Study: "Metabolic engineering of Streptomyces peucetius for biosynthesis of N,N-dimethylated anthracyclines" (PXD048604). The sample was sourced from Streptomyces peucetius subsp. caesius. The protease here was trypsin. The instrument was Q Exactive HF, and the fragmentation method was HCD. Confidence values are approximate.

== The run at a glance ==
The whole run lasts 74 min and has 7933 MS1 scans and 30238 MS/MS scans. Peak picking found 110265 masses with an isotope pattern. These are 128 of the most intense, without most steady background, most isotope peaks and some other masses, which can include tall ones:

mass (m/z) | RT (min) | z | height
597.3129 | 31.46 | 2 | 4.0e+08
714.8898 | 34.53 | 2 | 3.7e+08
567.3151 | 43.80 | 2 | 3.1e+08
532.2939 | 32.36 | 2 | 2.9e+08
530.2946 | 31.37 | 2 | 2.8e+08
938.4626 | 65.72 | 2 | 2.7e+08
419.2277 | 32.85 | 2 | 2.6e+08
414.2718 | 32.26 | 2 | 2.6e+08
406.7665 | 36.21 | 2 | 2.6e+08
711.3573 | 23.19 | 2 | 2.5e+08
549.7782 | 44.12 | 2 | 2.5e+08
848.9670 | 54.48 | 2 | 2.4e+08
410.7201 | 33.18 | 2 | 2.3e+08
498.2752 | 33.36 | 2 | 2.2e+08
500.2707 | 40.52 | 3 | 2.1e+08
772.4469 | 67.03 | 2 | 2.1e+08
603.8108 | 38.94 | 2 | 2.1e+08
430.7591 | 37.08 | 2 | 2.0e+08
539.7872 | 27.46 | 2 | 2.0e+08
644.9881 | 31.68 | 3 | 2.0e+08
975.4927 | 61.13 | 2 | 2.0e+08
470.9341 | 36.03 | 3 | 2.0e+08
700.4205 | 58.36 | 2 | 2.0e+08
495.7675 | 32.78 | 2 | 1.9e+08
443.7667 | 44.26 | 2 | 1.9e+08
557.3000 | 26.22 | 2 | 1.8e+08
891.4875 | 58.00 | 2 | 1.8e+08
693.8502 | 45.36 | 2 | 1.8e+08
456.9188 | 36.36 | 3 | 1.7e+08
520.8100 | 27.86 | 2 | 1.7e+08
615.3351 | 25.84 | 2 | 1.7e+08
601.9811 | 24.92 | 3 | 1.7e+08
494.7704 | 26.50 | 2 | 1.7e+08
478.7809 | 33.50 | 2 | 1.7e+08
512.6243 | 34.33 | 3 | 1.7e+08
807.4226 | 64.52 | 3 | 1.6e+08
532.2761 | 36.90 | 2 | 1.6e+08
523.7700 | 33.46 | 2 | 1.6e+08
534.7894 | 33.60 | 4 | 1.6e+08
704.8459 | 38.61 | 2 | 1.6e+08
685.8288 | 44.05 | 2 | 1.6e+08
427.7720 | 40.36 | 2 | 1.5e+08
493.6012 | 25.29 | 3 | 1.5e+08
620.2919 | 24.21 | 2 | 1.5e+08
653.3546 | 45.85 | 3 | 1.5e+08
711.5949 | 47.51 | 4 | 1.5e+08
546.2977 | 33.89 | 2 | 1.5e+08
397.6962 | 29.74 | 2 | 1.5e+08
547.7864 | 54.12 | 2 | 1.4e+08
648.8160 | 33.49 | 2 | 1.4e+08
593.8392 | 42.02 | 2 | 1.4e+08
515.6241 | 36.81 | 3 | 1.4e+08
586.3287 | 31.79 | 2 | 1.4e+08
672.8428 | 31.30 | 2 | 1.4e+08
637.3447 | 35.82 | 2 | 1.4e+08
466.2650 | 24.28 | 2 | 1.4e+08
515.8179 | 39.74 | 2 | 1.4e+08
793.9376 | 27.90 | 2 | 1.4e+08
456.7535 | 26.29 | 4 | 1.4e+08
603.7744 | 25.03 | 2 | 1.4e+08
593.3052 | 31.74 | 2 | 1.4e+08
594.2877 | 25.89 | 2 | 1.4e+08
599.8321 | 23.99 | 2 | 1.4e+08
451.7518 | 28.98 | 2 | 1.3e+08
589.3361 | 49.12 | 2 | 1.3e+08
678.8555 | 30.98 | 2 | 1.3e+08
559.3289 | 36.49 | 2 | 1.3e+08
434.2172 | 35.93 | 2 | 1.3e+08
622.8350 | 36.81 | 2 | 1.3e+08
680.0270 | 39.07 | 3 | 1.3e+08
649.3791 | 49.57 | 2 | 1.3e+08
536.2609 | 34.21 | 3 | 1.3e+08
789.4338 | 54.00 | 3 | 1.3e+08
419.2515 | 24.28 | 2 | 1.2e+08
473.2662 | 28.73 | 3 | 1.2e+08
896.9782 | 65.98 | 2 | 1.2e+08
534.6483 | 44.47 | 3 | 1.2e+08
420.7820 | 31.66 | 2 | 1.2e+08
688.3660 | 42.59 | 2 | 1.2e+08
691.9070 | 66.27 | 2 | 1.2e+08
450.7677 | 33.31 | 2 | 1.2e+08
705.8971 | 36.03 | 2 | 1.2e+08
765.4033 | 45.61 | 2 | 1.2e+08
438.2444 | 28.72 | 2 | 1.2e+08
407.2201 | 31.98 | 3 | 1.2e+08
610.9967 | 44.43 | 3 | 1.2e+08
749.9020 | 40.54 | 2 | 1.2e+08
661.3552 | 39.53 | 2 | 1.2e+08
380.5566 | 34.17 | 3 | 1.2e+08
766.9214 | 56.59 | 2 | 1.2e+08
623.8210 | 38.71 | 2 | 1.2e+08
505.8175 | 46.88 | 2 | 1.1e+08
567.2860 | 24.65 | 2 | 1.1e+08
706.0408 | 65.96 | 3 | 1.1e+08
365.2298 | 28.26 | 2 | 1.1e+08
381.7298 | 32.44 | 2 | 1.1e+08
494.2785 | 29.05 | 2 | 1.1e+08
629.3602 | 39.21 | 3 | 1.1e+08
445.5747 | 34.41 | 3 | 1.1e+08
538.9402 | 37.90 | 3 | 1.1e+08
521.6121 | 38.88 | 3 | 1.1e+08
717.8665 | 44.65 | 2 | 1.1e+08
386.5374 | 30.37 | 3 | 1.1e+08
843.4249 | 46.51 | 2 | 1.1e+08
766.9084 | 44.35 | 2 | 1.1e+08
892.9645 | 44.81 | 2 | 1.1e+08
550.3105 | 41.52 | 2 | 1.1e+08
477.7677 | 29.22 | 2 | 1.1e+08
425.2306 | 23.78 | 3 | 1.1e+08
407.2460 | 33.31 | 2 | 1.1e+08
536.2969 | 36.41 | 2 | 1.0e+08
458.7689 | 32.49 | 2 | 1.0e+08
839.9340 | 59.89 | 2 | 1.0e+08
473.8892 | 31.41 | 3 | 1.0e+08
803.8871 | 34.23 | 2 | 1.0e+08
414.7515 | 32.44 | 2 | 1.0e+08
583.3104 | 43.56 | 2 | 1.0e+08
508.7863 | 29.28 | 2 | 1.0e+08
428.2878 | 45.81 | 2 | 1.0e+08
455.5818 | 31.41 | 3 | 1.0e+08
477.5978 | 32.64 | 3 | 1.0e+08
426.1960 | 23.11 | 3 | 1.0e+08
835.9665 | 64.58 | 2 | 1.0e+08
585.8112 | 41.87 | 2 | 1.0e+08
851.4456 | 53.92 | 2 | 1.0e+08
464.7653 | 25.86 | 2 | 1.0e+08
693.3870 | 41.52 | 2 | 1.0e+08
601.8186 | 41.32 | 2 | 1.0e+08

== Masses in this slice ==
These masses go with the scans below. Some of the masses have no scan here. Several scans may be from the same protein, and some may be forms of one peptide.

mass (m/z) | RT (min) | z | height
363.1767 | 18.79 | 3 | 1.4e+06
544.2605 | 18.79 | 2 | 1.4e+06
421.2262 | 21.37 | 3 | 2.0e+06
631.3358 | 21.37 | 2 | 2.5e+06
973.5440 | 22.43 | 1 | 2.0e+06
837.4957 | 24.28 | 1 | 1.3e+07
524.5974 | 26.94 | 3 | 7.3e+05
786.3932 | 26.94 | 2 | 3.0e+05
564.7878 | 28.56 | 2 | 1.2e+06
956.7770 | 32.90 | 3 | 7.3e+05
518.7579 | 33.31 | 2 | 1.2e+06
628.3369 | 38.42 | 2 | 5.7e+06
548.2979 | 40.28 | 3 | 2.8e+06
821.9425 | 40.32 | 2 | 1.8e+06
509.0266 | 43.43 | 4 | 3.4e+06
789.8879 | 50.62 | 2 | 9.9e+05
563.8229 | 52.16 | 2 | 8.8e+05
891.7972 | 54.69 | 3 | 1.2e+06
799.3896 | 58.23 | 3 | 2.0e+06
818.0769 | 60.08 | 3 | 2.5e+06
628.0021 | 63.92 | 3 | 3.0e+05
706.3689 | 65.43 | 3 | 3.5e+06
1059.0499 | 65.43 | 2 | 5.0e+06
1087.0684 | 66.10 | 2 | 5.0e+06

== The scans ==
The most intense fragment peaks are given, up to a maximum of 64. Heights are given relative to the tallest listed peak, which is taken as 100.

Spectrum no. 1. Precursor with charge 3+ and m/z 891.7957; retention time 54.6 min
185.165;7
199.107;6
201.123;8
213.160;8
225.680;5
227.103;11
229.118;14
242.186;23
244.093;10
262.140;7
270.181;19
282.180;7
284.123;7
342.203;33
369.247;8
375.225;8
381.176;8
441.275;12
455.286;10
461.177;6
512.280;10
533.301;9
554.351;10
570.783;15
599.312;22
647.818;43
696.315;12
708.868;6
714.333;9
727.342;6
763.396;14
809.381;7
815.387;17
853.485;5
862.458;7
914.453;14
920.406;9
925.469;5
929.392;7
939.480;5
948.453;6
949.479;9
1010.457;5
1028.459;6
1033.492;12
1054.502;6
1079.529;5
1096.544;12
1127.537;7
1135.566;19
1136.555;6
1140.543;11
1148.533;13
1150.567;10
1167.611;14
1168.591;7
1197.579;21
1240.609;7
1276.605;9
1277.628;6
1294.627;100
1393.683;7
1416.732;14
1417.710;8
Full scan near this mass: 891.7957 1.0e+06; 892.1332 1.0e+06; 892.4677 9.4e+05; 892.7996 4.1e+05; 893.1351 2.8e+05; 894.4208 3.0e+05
Proposed sequence: LDILVNNAADGALVPGPEVTDSHLDK
Probability: 0.99
Peak labels:
* 262.140 = y2
* 375.225 = y3
* 512.280 = y4
* 599.312 = y5
* 714.333 = y6
* 815.387 = y7
* 914.453 = y8
* 1140.543 = y10
* 570.783 = y10^2
* 1197.579 = y11
* 1294.627 = y12
* 647.818 = y12^2
* 1393.683 = y13
* 229.118 = b2
* 342.203 = b3
* 455.286 = b4
* 554.351 = b5
* 853.485 = b8
* 1096.544 = b11
* 1167.611 = b12
* 1276.605 = y12-H2O
* 1079.529 = b11-NH3
* 1150.567 = b12-NH3
* 201.123 = a2
* 185.165 = int(LV-CO)
* 199.107 = int(PE-CO)
* 213.160 = int(LV)
* 227.103 = int(PE)
* 244.093 = int(ADG)
* 284.123 = int(GPE)
* 381.176 = int(PGPE)

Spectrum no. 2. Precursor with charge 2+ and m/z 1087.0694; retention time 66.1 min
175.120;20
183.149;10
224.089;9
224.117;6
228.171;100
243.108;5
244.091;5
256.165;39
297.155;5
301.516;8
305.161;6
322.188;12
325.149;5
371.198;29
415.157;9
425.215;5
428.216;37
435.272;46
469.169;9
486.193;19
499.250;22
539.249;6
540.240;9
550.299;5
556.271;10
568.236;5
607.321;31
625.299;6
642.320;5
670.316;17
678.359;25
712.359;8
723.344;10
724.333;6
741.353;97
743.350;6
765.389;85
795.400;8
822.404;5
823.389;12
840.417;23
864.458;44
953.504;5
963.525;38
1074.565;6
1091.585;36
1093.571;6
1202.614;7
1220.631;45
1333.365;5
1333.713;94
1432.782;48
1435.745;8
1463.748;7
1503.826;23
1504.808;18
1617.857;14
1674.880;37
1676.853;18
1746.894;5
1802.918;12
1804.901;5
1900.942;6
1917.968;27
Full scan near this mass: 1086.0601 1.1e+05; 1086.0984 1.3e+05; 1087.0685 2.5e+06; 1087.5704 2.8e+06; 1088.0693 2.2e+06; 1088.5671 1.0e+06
Proposed sequence: no peptide assigned

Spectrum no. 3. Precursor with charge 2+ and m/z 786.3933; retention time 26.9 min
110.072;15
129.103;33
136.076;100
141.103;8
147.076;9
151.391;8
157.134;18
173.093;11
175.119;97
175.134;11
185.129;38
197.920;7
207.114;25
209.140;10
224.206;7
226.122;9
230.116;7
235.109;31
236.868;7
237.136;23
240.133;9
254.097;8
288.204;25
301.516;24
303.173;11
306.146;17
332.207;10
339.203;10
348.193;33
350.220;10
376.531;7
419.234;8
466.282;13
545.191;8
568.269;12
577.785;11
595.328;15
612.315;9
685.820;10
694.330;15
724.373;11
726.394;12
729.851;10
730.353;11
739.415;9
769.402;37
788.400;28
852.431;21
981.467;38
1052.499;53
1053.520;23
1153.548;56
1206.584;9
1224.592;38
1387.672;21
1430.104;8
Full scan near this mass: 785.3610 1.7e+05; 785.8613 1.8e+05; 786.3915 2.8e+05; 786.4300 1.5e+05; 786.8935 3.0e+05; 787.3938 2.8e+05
Proposed sequence: LAYATAEQEEKYR
Probability: 0.99
Peak labels:
* 175.119 = y1
* 466.282 = y3
* 595.328 = y4
* 724.373 = y5
* 852.431 = y6
* 981.467 = y7
* 1052.499 = y8
* 1153.548 = y9
* 1224.592 = y10
* 1387.672 = y11
* 694.330 = y11^2
* 729.851 = y12^2
* 185.129 = b2
* 348.193 = b3
* 419.234 = b4
* 568.269 = y9-H2O^2
* 1206.584 = y10-H2O
* 685.820 = y11-NH3^2
* 157.134 = a2
* 173.093 = int(AT)
* 207.114 = int(AY-CO)
* 235.109 = int(AY)
* 306.146 = int(AYA)
* 136.076 = Y immonium
* 730.353 = y12^2+i

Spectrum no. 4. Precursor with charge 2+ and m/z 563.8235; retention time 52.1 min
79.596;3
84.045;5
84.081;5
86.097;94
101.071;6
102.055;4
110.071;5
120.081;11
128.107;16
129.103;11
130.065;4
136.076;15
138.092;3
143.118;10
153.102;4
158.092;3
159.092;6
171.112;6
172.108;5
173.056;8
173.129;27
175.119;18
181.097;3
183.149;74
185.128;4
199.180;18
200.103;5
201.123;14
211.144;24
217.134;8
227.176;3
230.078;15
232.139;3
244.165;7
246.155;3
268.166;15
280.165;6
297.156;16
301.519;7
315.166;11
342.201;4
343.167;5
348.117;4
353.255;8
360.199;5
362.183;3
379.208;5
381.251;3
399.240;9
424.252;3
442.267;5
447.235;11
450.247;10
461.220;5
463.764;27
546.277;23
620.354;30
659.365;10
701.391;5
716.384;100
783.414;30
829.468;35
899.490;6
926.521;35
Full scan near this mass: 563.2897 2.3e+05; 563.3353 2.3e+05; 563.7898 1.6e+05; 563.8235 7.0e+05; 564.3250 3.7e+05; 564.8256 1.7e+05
Proposed sequence: VTPLGLWNAR
Probability: 0.99
Peak labels:
* 175.119 = y1
* 246.155 = y2
* 360.199 = y3
* 546.277 = y4
* 659.365 = y5
* 716.384 = y6
* 829.468 = y7
* 926.521 = y8
* 463.764 = y8^2
* 201.123 = b2
* 158.092 = y1-NH3
* 280.165 = b3-H2O
* 173.129 = a2
* 143.118 = int(LG-CO)
* 171.112 = int(LG)
* 183.149 = int(PL-CO)
* 211.144 = int(PL)
* 268.166 = int(PLG)
* 381.251 = int(PLGL)
* 86.097 = L/I immonium
* 159.092 = W immonium

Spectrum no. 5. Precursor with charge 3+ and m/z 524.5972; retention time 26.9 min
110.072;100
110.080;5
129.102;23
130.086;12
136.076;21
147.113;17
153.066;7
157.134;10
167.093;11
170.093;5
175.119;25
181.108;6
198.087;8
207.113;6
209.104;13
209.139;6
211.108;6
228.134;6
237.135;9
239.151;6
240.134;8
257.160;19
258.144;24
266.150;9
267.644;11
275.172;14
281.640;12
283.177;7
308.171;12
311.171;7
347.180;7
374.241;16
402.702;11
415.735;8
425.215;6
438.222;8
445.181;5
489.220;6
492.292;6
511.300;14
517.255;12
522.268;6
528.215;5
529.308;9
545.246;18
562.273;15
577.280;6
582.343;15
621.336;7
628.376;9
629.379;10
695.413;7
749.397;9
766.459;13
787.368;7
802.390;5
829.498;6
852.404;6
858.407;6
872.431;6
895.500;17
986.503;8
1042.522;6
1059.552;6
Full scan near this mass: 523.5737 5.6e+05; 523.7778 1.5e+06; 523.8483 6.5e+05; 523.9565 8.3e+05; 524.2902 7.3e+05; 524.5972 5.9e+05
Proposed sequence: LAYATAEQEEKYR
Probability: 0.90
Peak labels:
* 175.119 = y1
* 852.404 = y6
* 577.280 = y9^2
* 157.134 = a2
* 136.076 = Y immonium

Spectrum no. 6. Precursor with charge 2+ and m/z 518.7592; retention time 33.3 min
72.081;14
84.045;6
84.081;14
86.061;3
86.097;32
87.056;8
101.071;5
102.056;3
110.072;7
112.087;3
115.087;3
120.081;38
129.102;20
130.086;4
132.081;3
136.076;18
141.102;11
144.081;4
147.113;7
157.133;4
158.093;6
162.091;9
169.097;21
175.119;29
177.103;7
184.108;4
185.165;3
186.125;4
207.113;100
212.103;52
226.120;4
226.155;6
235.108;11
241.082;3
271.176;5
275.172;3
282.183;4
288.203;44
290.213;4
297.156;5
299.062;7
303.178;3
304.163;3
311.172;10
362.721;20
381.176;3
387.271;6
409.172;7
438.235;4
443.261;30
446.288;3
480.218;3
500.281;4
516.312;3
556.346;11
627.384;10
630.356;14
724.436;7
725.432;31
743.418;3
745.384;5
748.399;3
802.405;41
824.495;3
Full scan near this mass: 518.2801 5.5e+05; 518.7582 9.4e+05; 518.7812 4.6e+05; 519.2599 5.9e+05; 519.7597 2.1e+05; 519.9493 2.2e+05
Proposed sequence: SFGDNEVLR
Probability: 0.99
Peak labels:
* 175.119 = y1
* 288.203 = y2
* 387.271 = y3
* 516.312 = y4
* 630.356 = y5
* 745.384 = y6
* 802.405 = y7
* 235.108 = b2
* 158.093 = y1-NH3
* 271.176 = y2-NH3
* 207.113 = a2
* 72.081 = V immonium
* 84.045 = E-H2O immonium
* 86.097 = L/I immonium
* 87.056 = N immonium
* 102.056 = E immonium
* 112.087 = R-NH3 immonium
* 120.081 = F immonium

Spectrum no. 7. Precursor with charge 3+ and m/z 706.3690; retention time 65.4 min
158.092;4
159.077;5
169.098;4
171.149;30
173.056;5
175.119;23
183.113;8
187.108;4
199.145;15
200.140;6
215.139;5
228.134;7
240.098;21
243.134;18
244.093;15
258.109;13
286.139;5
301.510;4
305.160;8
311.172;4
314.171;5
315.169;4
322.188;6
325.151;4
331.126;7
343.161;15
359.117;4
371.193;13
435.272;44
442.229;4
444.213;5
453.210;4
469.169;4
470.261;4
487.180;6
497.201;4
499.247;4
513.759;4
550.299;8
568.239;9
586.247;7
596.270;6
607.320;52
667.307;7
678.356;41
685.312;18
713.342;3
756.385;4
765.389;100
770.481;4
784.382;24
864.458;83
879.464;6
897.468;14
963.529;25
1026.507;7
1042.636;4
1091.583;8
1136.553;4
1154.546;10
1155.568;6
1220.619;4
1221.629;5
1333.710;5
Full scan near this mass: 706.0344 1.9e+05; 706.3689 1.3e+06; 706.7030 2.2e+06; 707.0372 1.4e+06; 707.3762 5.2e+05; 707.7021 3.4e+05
Proposed sequence: VVDGAGN(+0.98)AVLEQVVSAGDIFR
Probability: 0.95
Peak labels:
* 175.119 = y1
* 322.188 = y2
* 435.272 = y3
* 550.299 = y4
* 607.320 = y5
* 678.356 = y6
* 765.389 = y7
* 864.458 = y8
* 963.529 = y9
* 1091.583 = y10
* 1220.619 = y11
* 1333.710 = y12
* 199.145 = b2
* 314.171 = b3
* 371.193 = b4
* 442.229 = b5
* 499.247 = b6
* 685.312 = b8
* 784.382 = b9
* 897.468 = b10
* 1026.507 = b11
* 158.092 = y1-NH3
* 305.160 = y2-NH3
* 596.270 = b7-H2O
* 667.307 = b8-H2O
* 879.464 = b10-H2O
* 1136.553 = b12-H2O
* 171.149 = a2
* 756.385 = a9
* 159.077 = int(SA)
* 169.098 = int(VS-H2O)
* 173.056 = int(DG)
* 187.108 = int(VS)
* 200.140 = int(QV-CO)
* 215.139 = int(LE-CO)
* 228.134 = int(QV)
* 240.098 = int(EQ-H2O)
* 243.134 = int(LE)
* 244.093 = int(DGA)
* 258.109 = int(EQ)
* 286.139 = int(N(+0.98)AV)
* 315.169 = int(VSAG)
* 331.126 = int(SAGD)
* 343.161 = int(VDGA)
* 470.261 = int(VLEQ)
* 1221.629 = y11+i

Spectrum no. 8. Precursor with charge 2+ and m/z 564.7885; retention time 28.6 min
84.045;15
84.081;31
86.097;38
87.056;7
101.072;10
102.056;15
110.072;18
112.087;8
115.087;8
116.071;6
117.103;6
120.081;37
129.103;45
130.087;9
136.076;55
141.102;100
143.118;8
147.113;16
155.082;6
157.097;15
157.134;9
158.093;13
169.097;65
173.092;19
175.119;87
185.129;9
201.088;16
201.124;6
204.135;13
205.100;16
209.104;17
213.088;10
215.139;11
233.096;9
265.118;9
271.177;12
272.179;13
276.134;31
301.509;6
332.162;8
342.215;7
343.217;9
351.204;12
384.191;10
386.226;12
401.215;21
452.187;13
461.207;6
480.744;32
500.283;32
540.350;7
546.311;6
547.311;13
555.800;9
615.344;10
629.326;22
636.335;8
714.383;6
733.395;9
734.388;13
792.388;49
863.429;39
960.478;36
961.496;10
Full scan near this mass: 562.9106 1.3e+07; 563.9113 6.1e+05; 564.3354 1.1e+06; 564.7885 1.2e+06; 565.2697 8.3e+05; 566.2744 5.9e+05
Proposed sequence: PAPAYEVPER
Probability: 0.99
Peak labels:
* 175.119 = y1
* 401.215 = y3
* 500.283 = y4
* 629.326 = y5
* 792.388 = y6
* 863.429 = y7
* 960.478 = y8
* 480.744 = y8^2
* 169.097 = b2
* 158.093 = y1-NH3
* 384.191 = y3-NH3
* 141.102 = a2
* 332.162 = int(PAY)
* 461.207 = int(PAYE)
* 84.045 = E-H2O immonium
* 102.056 = E immonium
* 112.087 = R-NH3 immonium
* 136.076 = Y immonium

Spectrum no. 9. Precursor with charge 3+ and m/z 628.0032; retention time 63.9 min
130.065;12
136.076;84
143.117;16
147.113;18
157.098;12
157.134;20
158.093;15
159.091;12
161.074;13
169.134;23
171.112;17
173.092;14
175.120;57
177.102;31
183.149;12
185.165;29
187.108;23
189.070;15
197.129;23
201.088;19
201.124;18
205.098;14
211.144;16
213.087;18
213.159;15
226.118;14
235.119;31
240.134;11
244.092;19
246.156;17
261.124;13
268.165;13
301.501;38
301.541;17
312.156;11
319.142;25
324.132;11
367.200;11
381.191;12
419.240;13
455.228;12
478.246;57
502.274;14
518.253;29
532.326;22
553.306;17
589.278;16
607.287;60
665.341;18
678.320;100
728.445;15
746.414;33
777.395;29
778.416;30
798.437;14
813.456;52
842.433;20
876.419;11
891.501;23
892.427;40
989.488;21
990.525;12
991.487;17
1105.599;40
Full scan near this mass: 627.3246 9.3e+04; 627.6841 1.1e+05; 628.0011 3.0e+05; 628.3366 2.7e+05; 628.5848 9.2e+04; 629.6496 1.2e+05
Proposed sequence: YPVPHALLVDVAETMAR
Probability: 0.99
Peak labels:
* 175.120 = y1
* 246.156 = y2
* 478.246 = y4
* 607.287 = y5
* 678.320 = y6
* 777.395 = y7
* 892.427 = y8
* 991.487 = y9
* 261.124 = b2
* 665.341 = b6
* 778.416 = b7
* 891.501 = b8
* 1105.599 = b10
* 553.306 = b10^2
* 158.093 = y1-NH3
* 589.278 = y5-H2O
* 143.117 = int(VA-CO)
* 169.134 = int(PV-CO)
* 171.112 = int(VA)
* 173.092 = int(AE-CO)
* 185.165 = int(LV-CO)
* 197.129 = int(PV)
* 201.088 = int(AE)
* 213.159 = int(LV)
* 235.119 = int(PH)
* 419.240 = int(PHAL)
* 502.274 = int(PVPHA)
* 532.326 = int(PHALL)
* 136.076 = Y immonium

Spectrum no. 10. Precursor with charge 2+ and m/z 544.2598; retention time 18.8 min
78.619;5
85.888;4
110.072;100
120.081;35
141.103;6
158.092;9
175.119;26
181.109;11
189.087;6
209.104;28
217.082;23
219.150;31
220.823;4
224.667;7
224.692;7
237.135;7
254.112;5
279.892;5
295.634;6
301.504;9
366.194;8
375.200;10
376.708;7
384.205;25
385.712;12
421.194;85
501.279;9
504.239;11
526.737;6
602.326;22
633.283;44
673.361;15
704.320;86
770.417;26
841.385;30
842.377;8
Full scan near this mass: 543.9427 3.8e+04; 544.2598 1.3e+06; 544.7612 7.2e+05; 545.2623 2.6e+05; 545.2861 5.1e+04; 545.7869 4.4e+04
Proposed sequence: FVHAEEAER
Probability: 0.90
Peak labels:
* 175.119 = y1
* 375.200 = y3
* 504.239 = y4
* 633.283 = y5
* 704.320 = y6
* 841.385 = y7
* 421.194 = y7^2
* 384.205 = b3
* 158.092 = y1-NH3
* 366.194 = b3-H2O
* 219.150 = a2
* 181.109 = int(HA-CO)
* 209.104 = int(HA)
* 237.135 = int(VH)
* 110.072 = H immonium
* 120.081 = F immonium
Apparently also in the isolation window: TDTPATASAPR, 2+, precursor 544.27. Ions: b2 217.082, y5 501.279, y6 602.326, y7 673.361, y8 770.417

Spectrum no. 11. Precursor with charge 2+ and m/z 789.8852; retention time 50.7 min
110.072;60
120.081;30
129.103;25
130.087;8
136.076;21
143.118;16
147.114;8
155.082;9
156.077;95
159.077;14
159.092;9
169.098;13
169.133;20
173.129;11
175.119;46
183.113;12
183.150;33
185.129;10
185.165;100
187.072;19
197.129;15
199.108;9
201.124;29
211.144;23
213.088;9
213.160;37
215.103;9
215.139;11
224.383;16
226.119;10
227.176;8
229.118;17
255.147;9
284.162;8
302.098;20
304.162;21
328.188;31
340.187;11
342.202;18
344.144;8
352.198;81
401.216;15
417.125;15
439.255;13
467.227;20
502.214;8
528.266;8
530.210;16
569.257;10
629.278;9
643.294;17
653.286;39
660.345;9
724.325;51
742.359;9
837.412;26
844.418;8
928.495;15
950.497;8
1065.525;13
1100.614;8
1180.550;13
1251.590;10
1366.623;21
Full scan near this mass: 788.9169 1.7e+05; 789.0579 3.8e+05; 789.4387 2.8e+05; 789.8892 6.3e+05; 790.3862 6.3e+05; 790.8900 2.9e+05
Proposed sequence: IVDADDLLAGEDPVH
Probability: 0.99
Peak labels:
* 156.077 = y1
* 255.147 = y2
* 352.198 = y3
* 467.227 = y4
* 653.286 = y6
* 724.325 = y7
* 837.412 = y8
* 950.497 = y9
* 1065.525 = y10
* 1180.550 = y11
* 1251.590 = y12
* 1366.623 = y13
* 213.160 = b2
* 328.188 = b3
* 629.278 = b6
* 742.359 = b7
* 185.165 = a2
* 159.077 = int(DA-CO)
* 169.133 = int(PV-CO)
* 185.129 = int(LA)
* 187.072 = int(DA)
* 197.129 = int(PV)
* 201.124 = int(DL-CO)
* 213.088 = int(DP)
* 215.103 = int(VD)
* 227.176 = int(LL)
* 229.118 = int(DL)
* 302.098 = int(DAD)
* 342.202 = int(DLL)
* 344.144 = int(DDL)
* 417.125 = int(DADD)
* 110.072 = H immonium

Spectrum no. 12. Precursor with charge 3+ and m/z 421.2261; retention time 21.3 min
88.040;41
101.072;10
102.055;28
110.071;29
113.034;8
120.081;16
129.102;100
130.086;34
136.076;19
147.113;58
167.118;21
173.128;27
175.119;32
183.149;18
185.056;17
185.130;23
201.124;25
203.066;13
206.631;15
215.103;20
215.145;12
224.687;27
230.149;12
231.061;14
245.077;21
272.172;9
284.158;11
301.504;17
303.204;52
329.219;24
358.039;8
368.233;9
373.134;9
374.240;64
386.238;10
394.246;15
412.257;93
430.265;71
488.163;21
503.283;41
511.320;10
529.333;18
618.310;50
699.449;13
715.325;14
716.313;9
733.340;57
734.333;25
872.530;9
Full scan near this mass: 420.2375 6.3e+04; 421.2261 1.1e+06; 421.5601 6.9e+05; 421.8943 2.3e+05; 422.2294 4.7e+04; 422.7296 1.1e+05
Proposed sequence: KTVTVDDEAGVK
Probability: 0.99
Peak labels:
* 147.113 = y1
* 303.204 = y3
* 374.240 = y4
* 503.283 = y5
* 618.310 = y6
* 733.340 = y7
* 230.149 = b2
* 329.219 = b3
* 430.265 = b4
* 529.333 = b5
* 129.102 = y1-H2O
* 130.086 = y1-NH3
* 715.325 = y7-H2O
* 716.313 = y7-NH3
* 412.257 = b4-H2O
* 206.631 = b4-H2O^2
* 511.320 = b5-H2O
* 173.128 = int(TV-CO)
* 201.124 = int(TV)
* 203.066 = int(DD-CO)
* 215.103 = int(VD)
* 231.061 = int(DD)
* 245.077 = int(DE)
* 373.134 = int(DEAG)
* 88.040 = D immonium
* 102.055 = E immonium

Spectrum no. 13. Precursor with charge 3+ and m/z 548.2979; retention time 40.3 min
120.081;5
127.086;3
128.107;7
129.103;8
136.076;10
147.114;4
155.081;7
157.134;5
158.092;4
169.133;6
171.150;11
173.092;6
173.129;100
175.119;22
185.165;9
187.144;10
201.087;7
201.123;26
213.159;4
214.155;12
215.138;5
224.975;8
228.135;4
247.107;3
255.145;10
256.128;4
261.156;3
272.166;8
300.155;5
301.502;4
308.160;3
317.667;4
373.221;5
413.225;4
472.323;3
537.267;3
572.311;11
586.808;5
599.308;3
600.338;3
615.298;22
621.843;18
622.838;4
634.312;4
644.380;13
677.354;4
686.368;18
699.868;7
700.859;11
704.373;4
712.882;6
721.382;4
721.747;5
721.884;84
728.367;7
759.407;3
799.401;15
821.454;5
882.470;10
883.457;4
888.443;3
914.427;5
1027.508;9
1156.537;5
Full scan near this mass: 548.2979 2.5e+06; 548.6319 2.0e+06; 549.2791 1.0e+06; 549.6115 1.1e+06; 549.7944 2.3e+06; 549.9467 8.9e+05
Proposed sequence: SLAEVVREDGTLTPR
Probability: 0.99
Peak labels:
* 175.119 = y1
* 373.221 = y3
* 644.380 = y6
* 759.407 = y7
* 888.443 = y8
* 572.311 = y10^2
* 621.843 = y11^2
* 721.884 = y13^2
* 201.123 = b2
* 686.368 = b13^2
* 158.092 = y1-NH3
* 255.145 = y2-NH3
* 1027.508 = y9-NH3
* 712.882 = y13-H2O^2
* 677.354 = b13-H2O^2
* 173.129 = a2
* 173.092 = int(AE-CO)
* 187.144 = int(TL-CO)
* 201.087 = int(AE)
* 215.138 = int(TL)
* 300.155 = int(AEV)

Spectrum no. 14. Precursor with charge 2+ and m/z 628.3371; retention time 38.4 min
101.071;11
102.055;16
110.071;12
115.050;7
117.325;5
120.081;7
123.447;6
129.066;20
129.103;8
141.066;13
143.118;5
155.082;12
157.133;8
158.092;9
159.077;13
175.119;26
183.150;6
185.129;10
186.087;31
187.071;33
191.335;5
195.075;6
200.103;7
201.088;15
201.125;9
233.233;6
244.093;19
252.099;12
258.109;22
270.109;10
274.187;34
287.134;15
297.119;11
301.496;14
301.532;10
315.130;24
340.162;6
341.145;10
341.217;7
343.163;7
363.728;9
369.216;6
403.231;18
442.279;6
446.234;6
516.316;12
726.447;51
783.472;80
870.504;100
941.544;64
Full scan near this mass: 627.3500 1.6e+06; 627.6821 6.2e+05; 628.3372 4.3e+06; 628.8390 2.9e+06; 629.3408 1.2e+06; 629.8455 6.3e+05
Proposed sequence: AGGEASGPLLEVR
Probability: 0.99
Peak labels:
* 175.119 = y1
* 274.187 = y2
* 403.231 = y3
* 516.316 = y4
* 726.447 = y6
* 363.728 = y6^2
* 783.472 = y7
* 870.504 = y8
* 941.544 = y9
* 129.066 = b2
* 186.087 = b3
* 315.130 = b4
* 297.119 = b4-H2O
* 101.071 = a2
* 158.092 = a3
* 287.134 = a4
* 115.050 = int(GG)
* 141.066 = int(AS-H2O)
* 155.082 = int(GP)
* 159.077 = int(AS)
* 187.071 = int(GE)
* 201.088 = int(EA)
* 244.093 = int(GGE)
* 258.109 = int(GEA)
* 102.055 = E immonium

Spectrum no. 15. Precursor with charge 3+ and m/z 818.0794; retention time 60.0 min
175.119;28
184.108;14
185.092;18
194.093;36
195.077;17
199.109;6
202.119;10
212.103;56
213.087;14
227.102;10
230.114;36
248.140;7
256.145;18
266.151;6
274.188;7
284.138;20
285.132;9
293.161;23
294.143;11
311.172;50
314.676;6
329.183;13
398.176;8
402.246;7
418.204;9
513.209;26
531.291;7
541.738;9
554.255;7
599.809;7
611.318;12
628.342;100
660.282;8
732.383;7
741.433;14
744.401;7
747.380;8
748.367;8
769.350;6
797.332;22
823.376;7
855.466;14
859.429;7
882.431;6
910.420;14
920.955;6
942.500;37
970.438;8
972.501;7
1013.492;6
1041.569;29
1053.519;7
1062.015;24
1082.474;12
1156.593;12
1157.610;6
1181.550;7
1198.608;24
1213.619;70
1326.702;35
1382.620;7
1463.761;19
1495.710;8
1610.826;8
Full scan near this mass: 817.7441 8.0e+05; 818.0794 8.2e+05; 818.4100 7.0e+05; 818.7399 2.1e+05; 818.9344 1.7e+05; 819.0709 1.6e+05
Proposed sequence: QTVPWNDFHLGDVSNLPLNER selected as M+1
Probability: 0.99
Peak labels:
* 175.119 = y1
* 418.204 = y3
* 531.291 = y4
* 266.151 = y4^2
* 628.342 = y5
* 314.676 = y5^2
* 741.433 = y6
* 855.466 = y7
* 942.500 = y8
* 1041.569 = y9
* 1156.593 = y10
* 1213.619 = y11
* 1326.702 = y12
* 1463.761 = y13
* 732.383 = y13^2
* 1610.826 = y14
* 1013.492 = y17^2
* 1062.015 = y18^2
* 230.114 = b2
* 329.183 = b3
* 611.318 = y5-NH3
* 212.103 = b2-H2O
* 213.087 = b2-NH3
* 311.172 = b3-H2O
* 823.376 = b7-H2O
* 970.438 = b8-H2O
* 554.255 = b9-H2O^2
* 202.119 = a2
* 256.145 = int(PW-CO)
* 284.138 = int(PW)
* 513.209 = int(PWND)
* 660.282 = int(PWNDF)
* 797.332 = int(PWNDFH)

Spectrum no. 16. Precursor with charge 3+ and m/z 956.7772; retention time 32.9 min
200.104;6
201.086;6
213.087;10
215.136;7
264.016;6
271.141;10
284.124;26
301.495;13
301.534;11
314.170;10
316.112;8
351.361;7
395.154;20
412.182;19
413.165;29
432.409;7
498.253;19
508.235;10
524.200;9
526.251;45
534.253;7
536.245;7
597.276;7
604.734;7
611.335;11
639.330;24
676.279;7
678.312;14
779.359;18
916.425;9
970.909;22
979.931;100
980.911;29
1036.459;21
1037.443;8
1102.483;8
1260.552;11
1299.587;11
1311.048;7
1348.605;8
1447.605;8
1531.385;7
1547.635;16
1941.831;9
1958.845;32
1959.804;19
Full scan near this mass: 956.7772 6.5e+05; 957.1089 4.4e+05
Proposed sequence: AAQPDAELIPAQDTGEGTGEHTGSSGGTGR selected as M+1
Probability: 0.90
Peak labels:
* 534.253 = y6
* 678.312 = y8
* 779.359 = y9
* 916.425 = y10
* 1102.483 = y12
* 1260.552 = y14
* 1958.845 = y21
* 979.931 = y21^2
* 1036.459 = y22^2
* 271.141 = b3
* 1941.831 = y21-NH3
* 970.909 = y21-H2O^2
* 536.245 = b6-H2O
* 284.124 = int(PDA)
* 314.170 = int(AEL)
* 316.112 = int(DAE)
* 412.182 = int(AQPD)
* 413.165 = int(PDAE)
* 526.251 = int(PDAEL)
* 639.330 = int(PDAELI)

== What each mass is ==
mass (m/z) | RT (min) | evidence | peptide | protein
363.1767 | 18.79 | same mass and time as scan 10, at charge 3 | FVHAEEAER | Enoyl-CoA hydratase/isomerase family protein (A0ABY6I363)
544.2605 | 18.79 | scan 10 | FVHAEEAER | Enoyl-CoA hydratase/isomerase family protein (A0ABY6I363)
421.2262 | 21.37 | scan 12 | KTVTVDDEAGVK | -
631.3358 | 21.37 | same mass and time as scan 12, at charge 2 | KTVTVDDEAGVK | -
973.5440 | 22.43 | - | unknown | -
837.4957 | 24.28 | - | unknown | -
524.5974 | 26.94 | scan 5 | LAYATAEQEEKYR | DNA 3'-5' helicase (A0ABY6IAV2)
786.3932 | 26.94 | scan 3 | LAYATAEQEEKYR | DNA 3'-5' helicase (A0ABY6IAV2)
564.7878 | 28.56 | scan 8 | PAPAYEVPER | -
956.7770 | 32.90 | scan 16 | AAQPDAELIPAQDTGEGTGEHTGSSGGTGR selected as M+1 | -
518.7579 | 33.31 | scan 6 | SFGDNEVLR | -
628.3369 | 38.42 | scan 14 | AGGEASGPLLEVR | -
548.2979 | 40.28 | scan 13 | SLAEVVREDGTLTPR | -
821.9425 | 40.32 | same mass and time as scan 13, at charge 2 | SLAEVVREDGTLTPR | -
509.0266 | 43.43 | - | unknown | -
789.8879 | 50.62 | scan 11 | IVDADDLLAGEDPVH | DNA 3'-5' helicase (A0ABY6IAV2)
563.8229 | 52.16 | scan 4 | VTPLGLWNAR | DNA 3'-5' helicase (A0ABY6IAV2)
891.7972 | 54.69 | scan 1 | LDILVNNAADGALVPGPEVTDSHLDK | -
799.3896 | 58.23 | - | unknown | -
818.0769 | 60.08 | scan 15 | QTVPWNDFHLGDVSNLPLNER selected as M+1 | -
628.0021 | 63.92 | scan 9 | YPVPHALLVDVAETMAR | DNA 3'-5' helicase (A0ABY6IAV2)
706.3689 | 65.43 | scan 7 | VVDGAGN(+0.98)AVLEQVVSAGDIFR | -
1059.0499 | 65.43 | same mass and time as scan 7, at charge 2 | VVDGAGN(+0.98)AVLEQVVSAGDIFR | -
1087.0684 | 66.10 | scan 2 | unknown | -

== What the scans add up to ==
- Scans 3, 4, 5, 9 and 11: 4 peptides of DNA 3'-5' helicase (OGH68_16230, A0ABY6IAV2). These scans cover residues 47-56, 75-91, 375-387 and 537-551 of its 551 residues.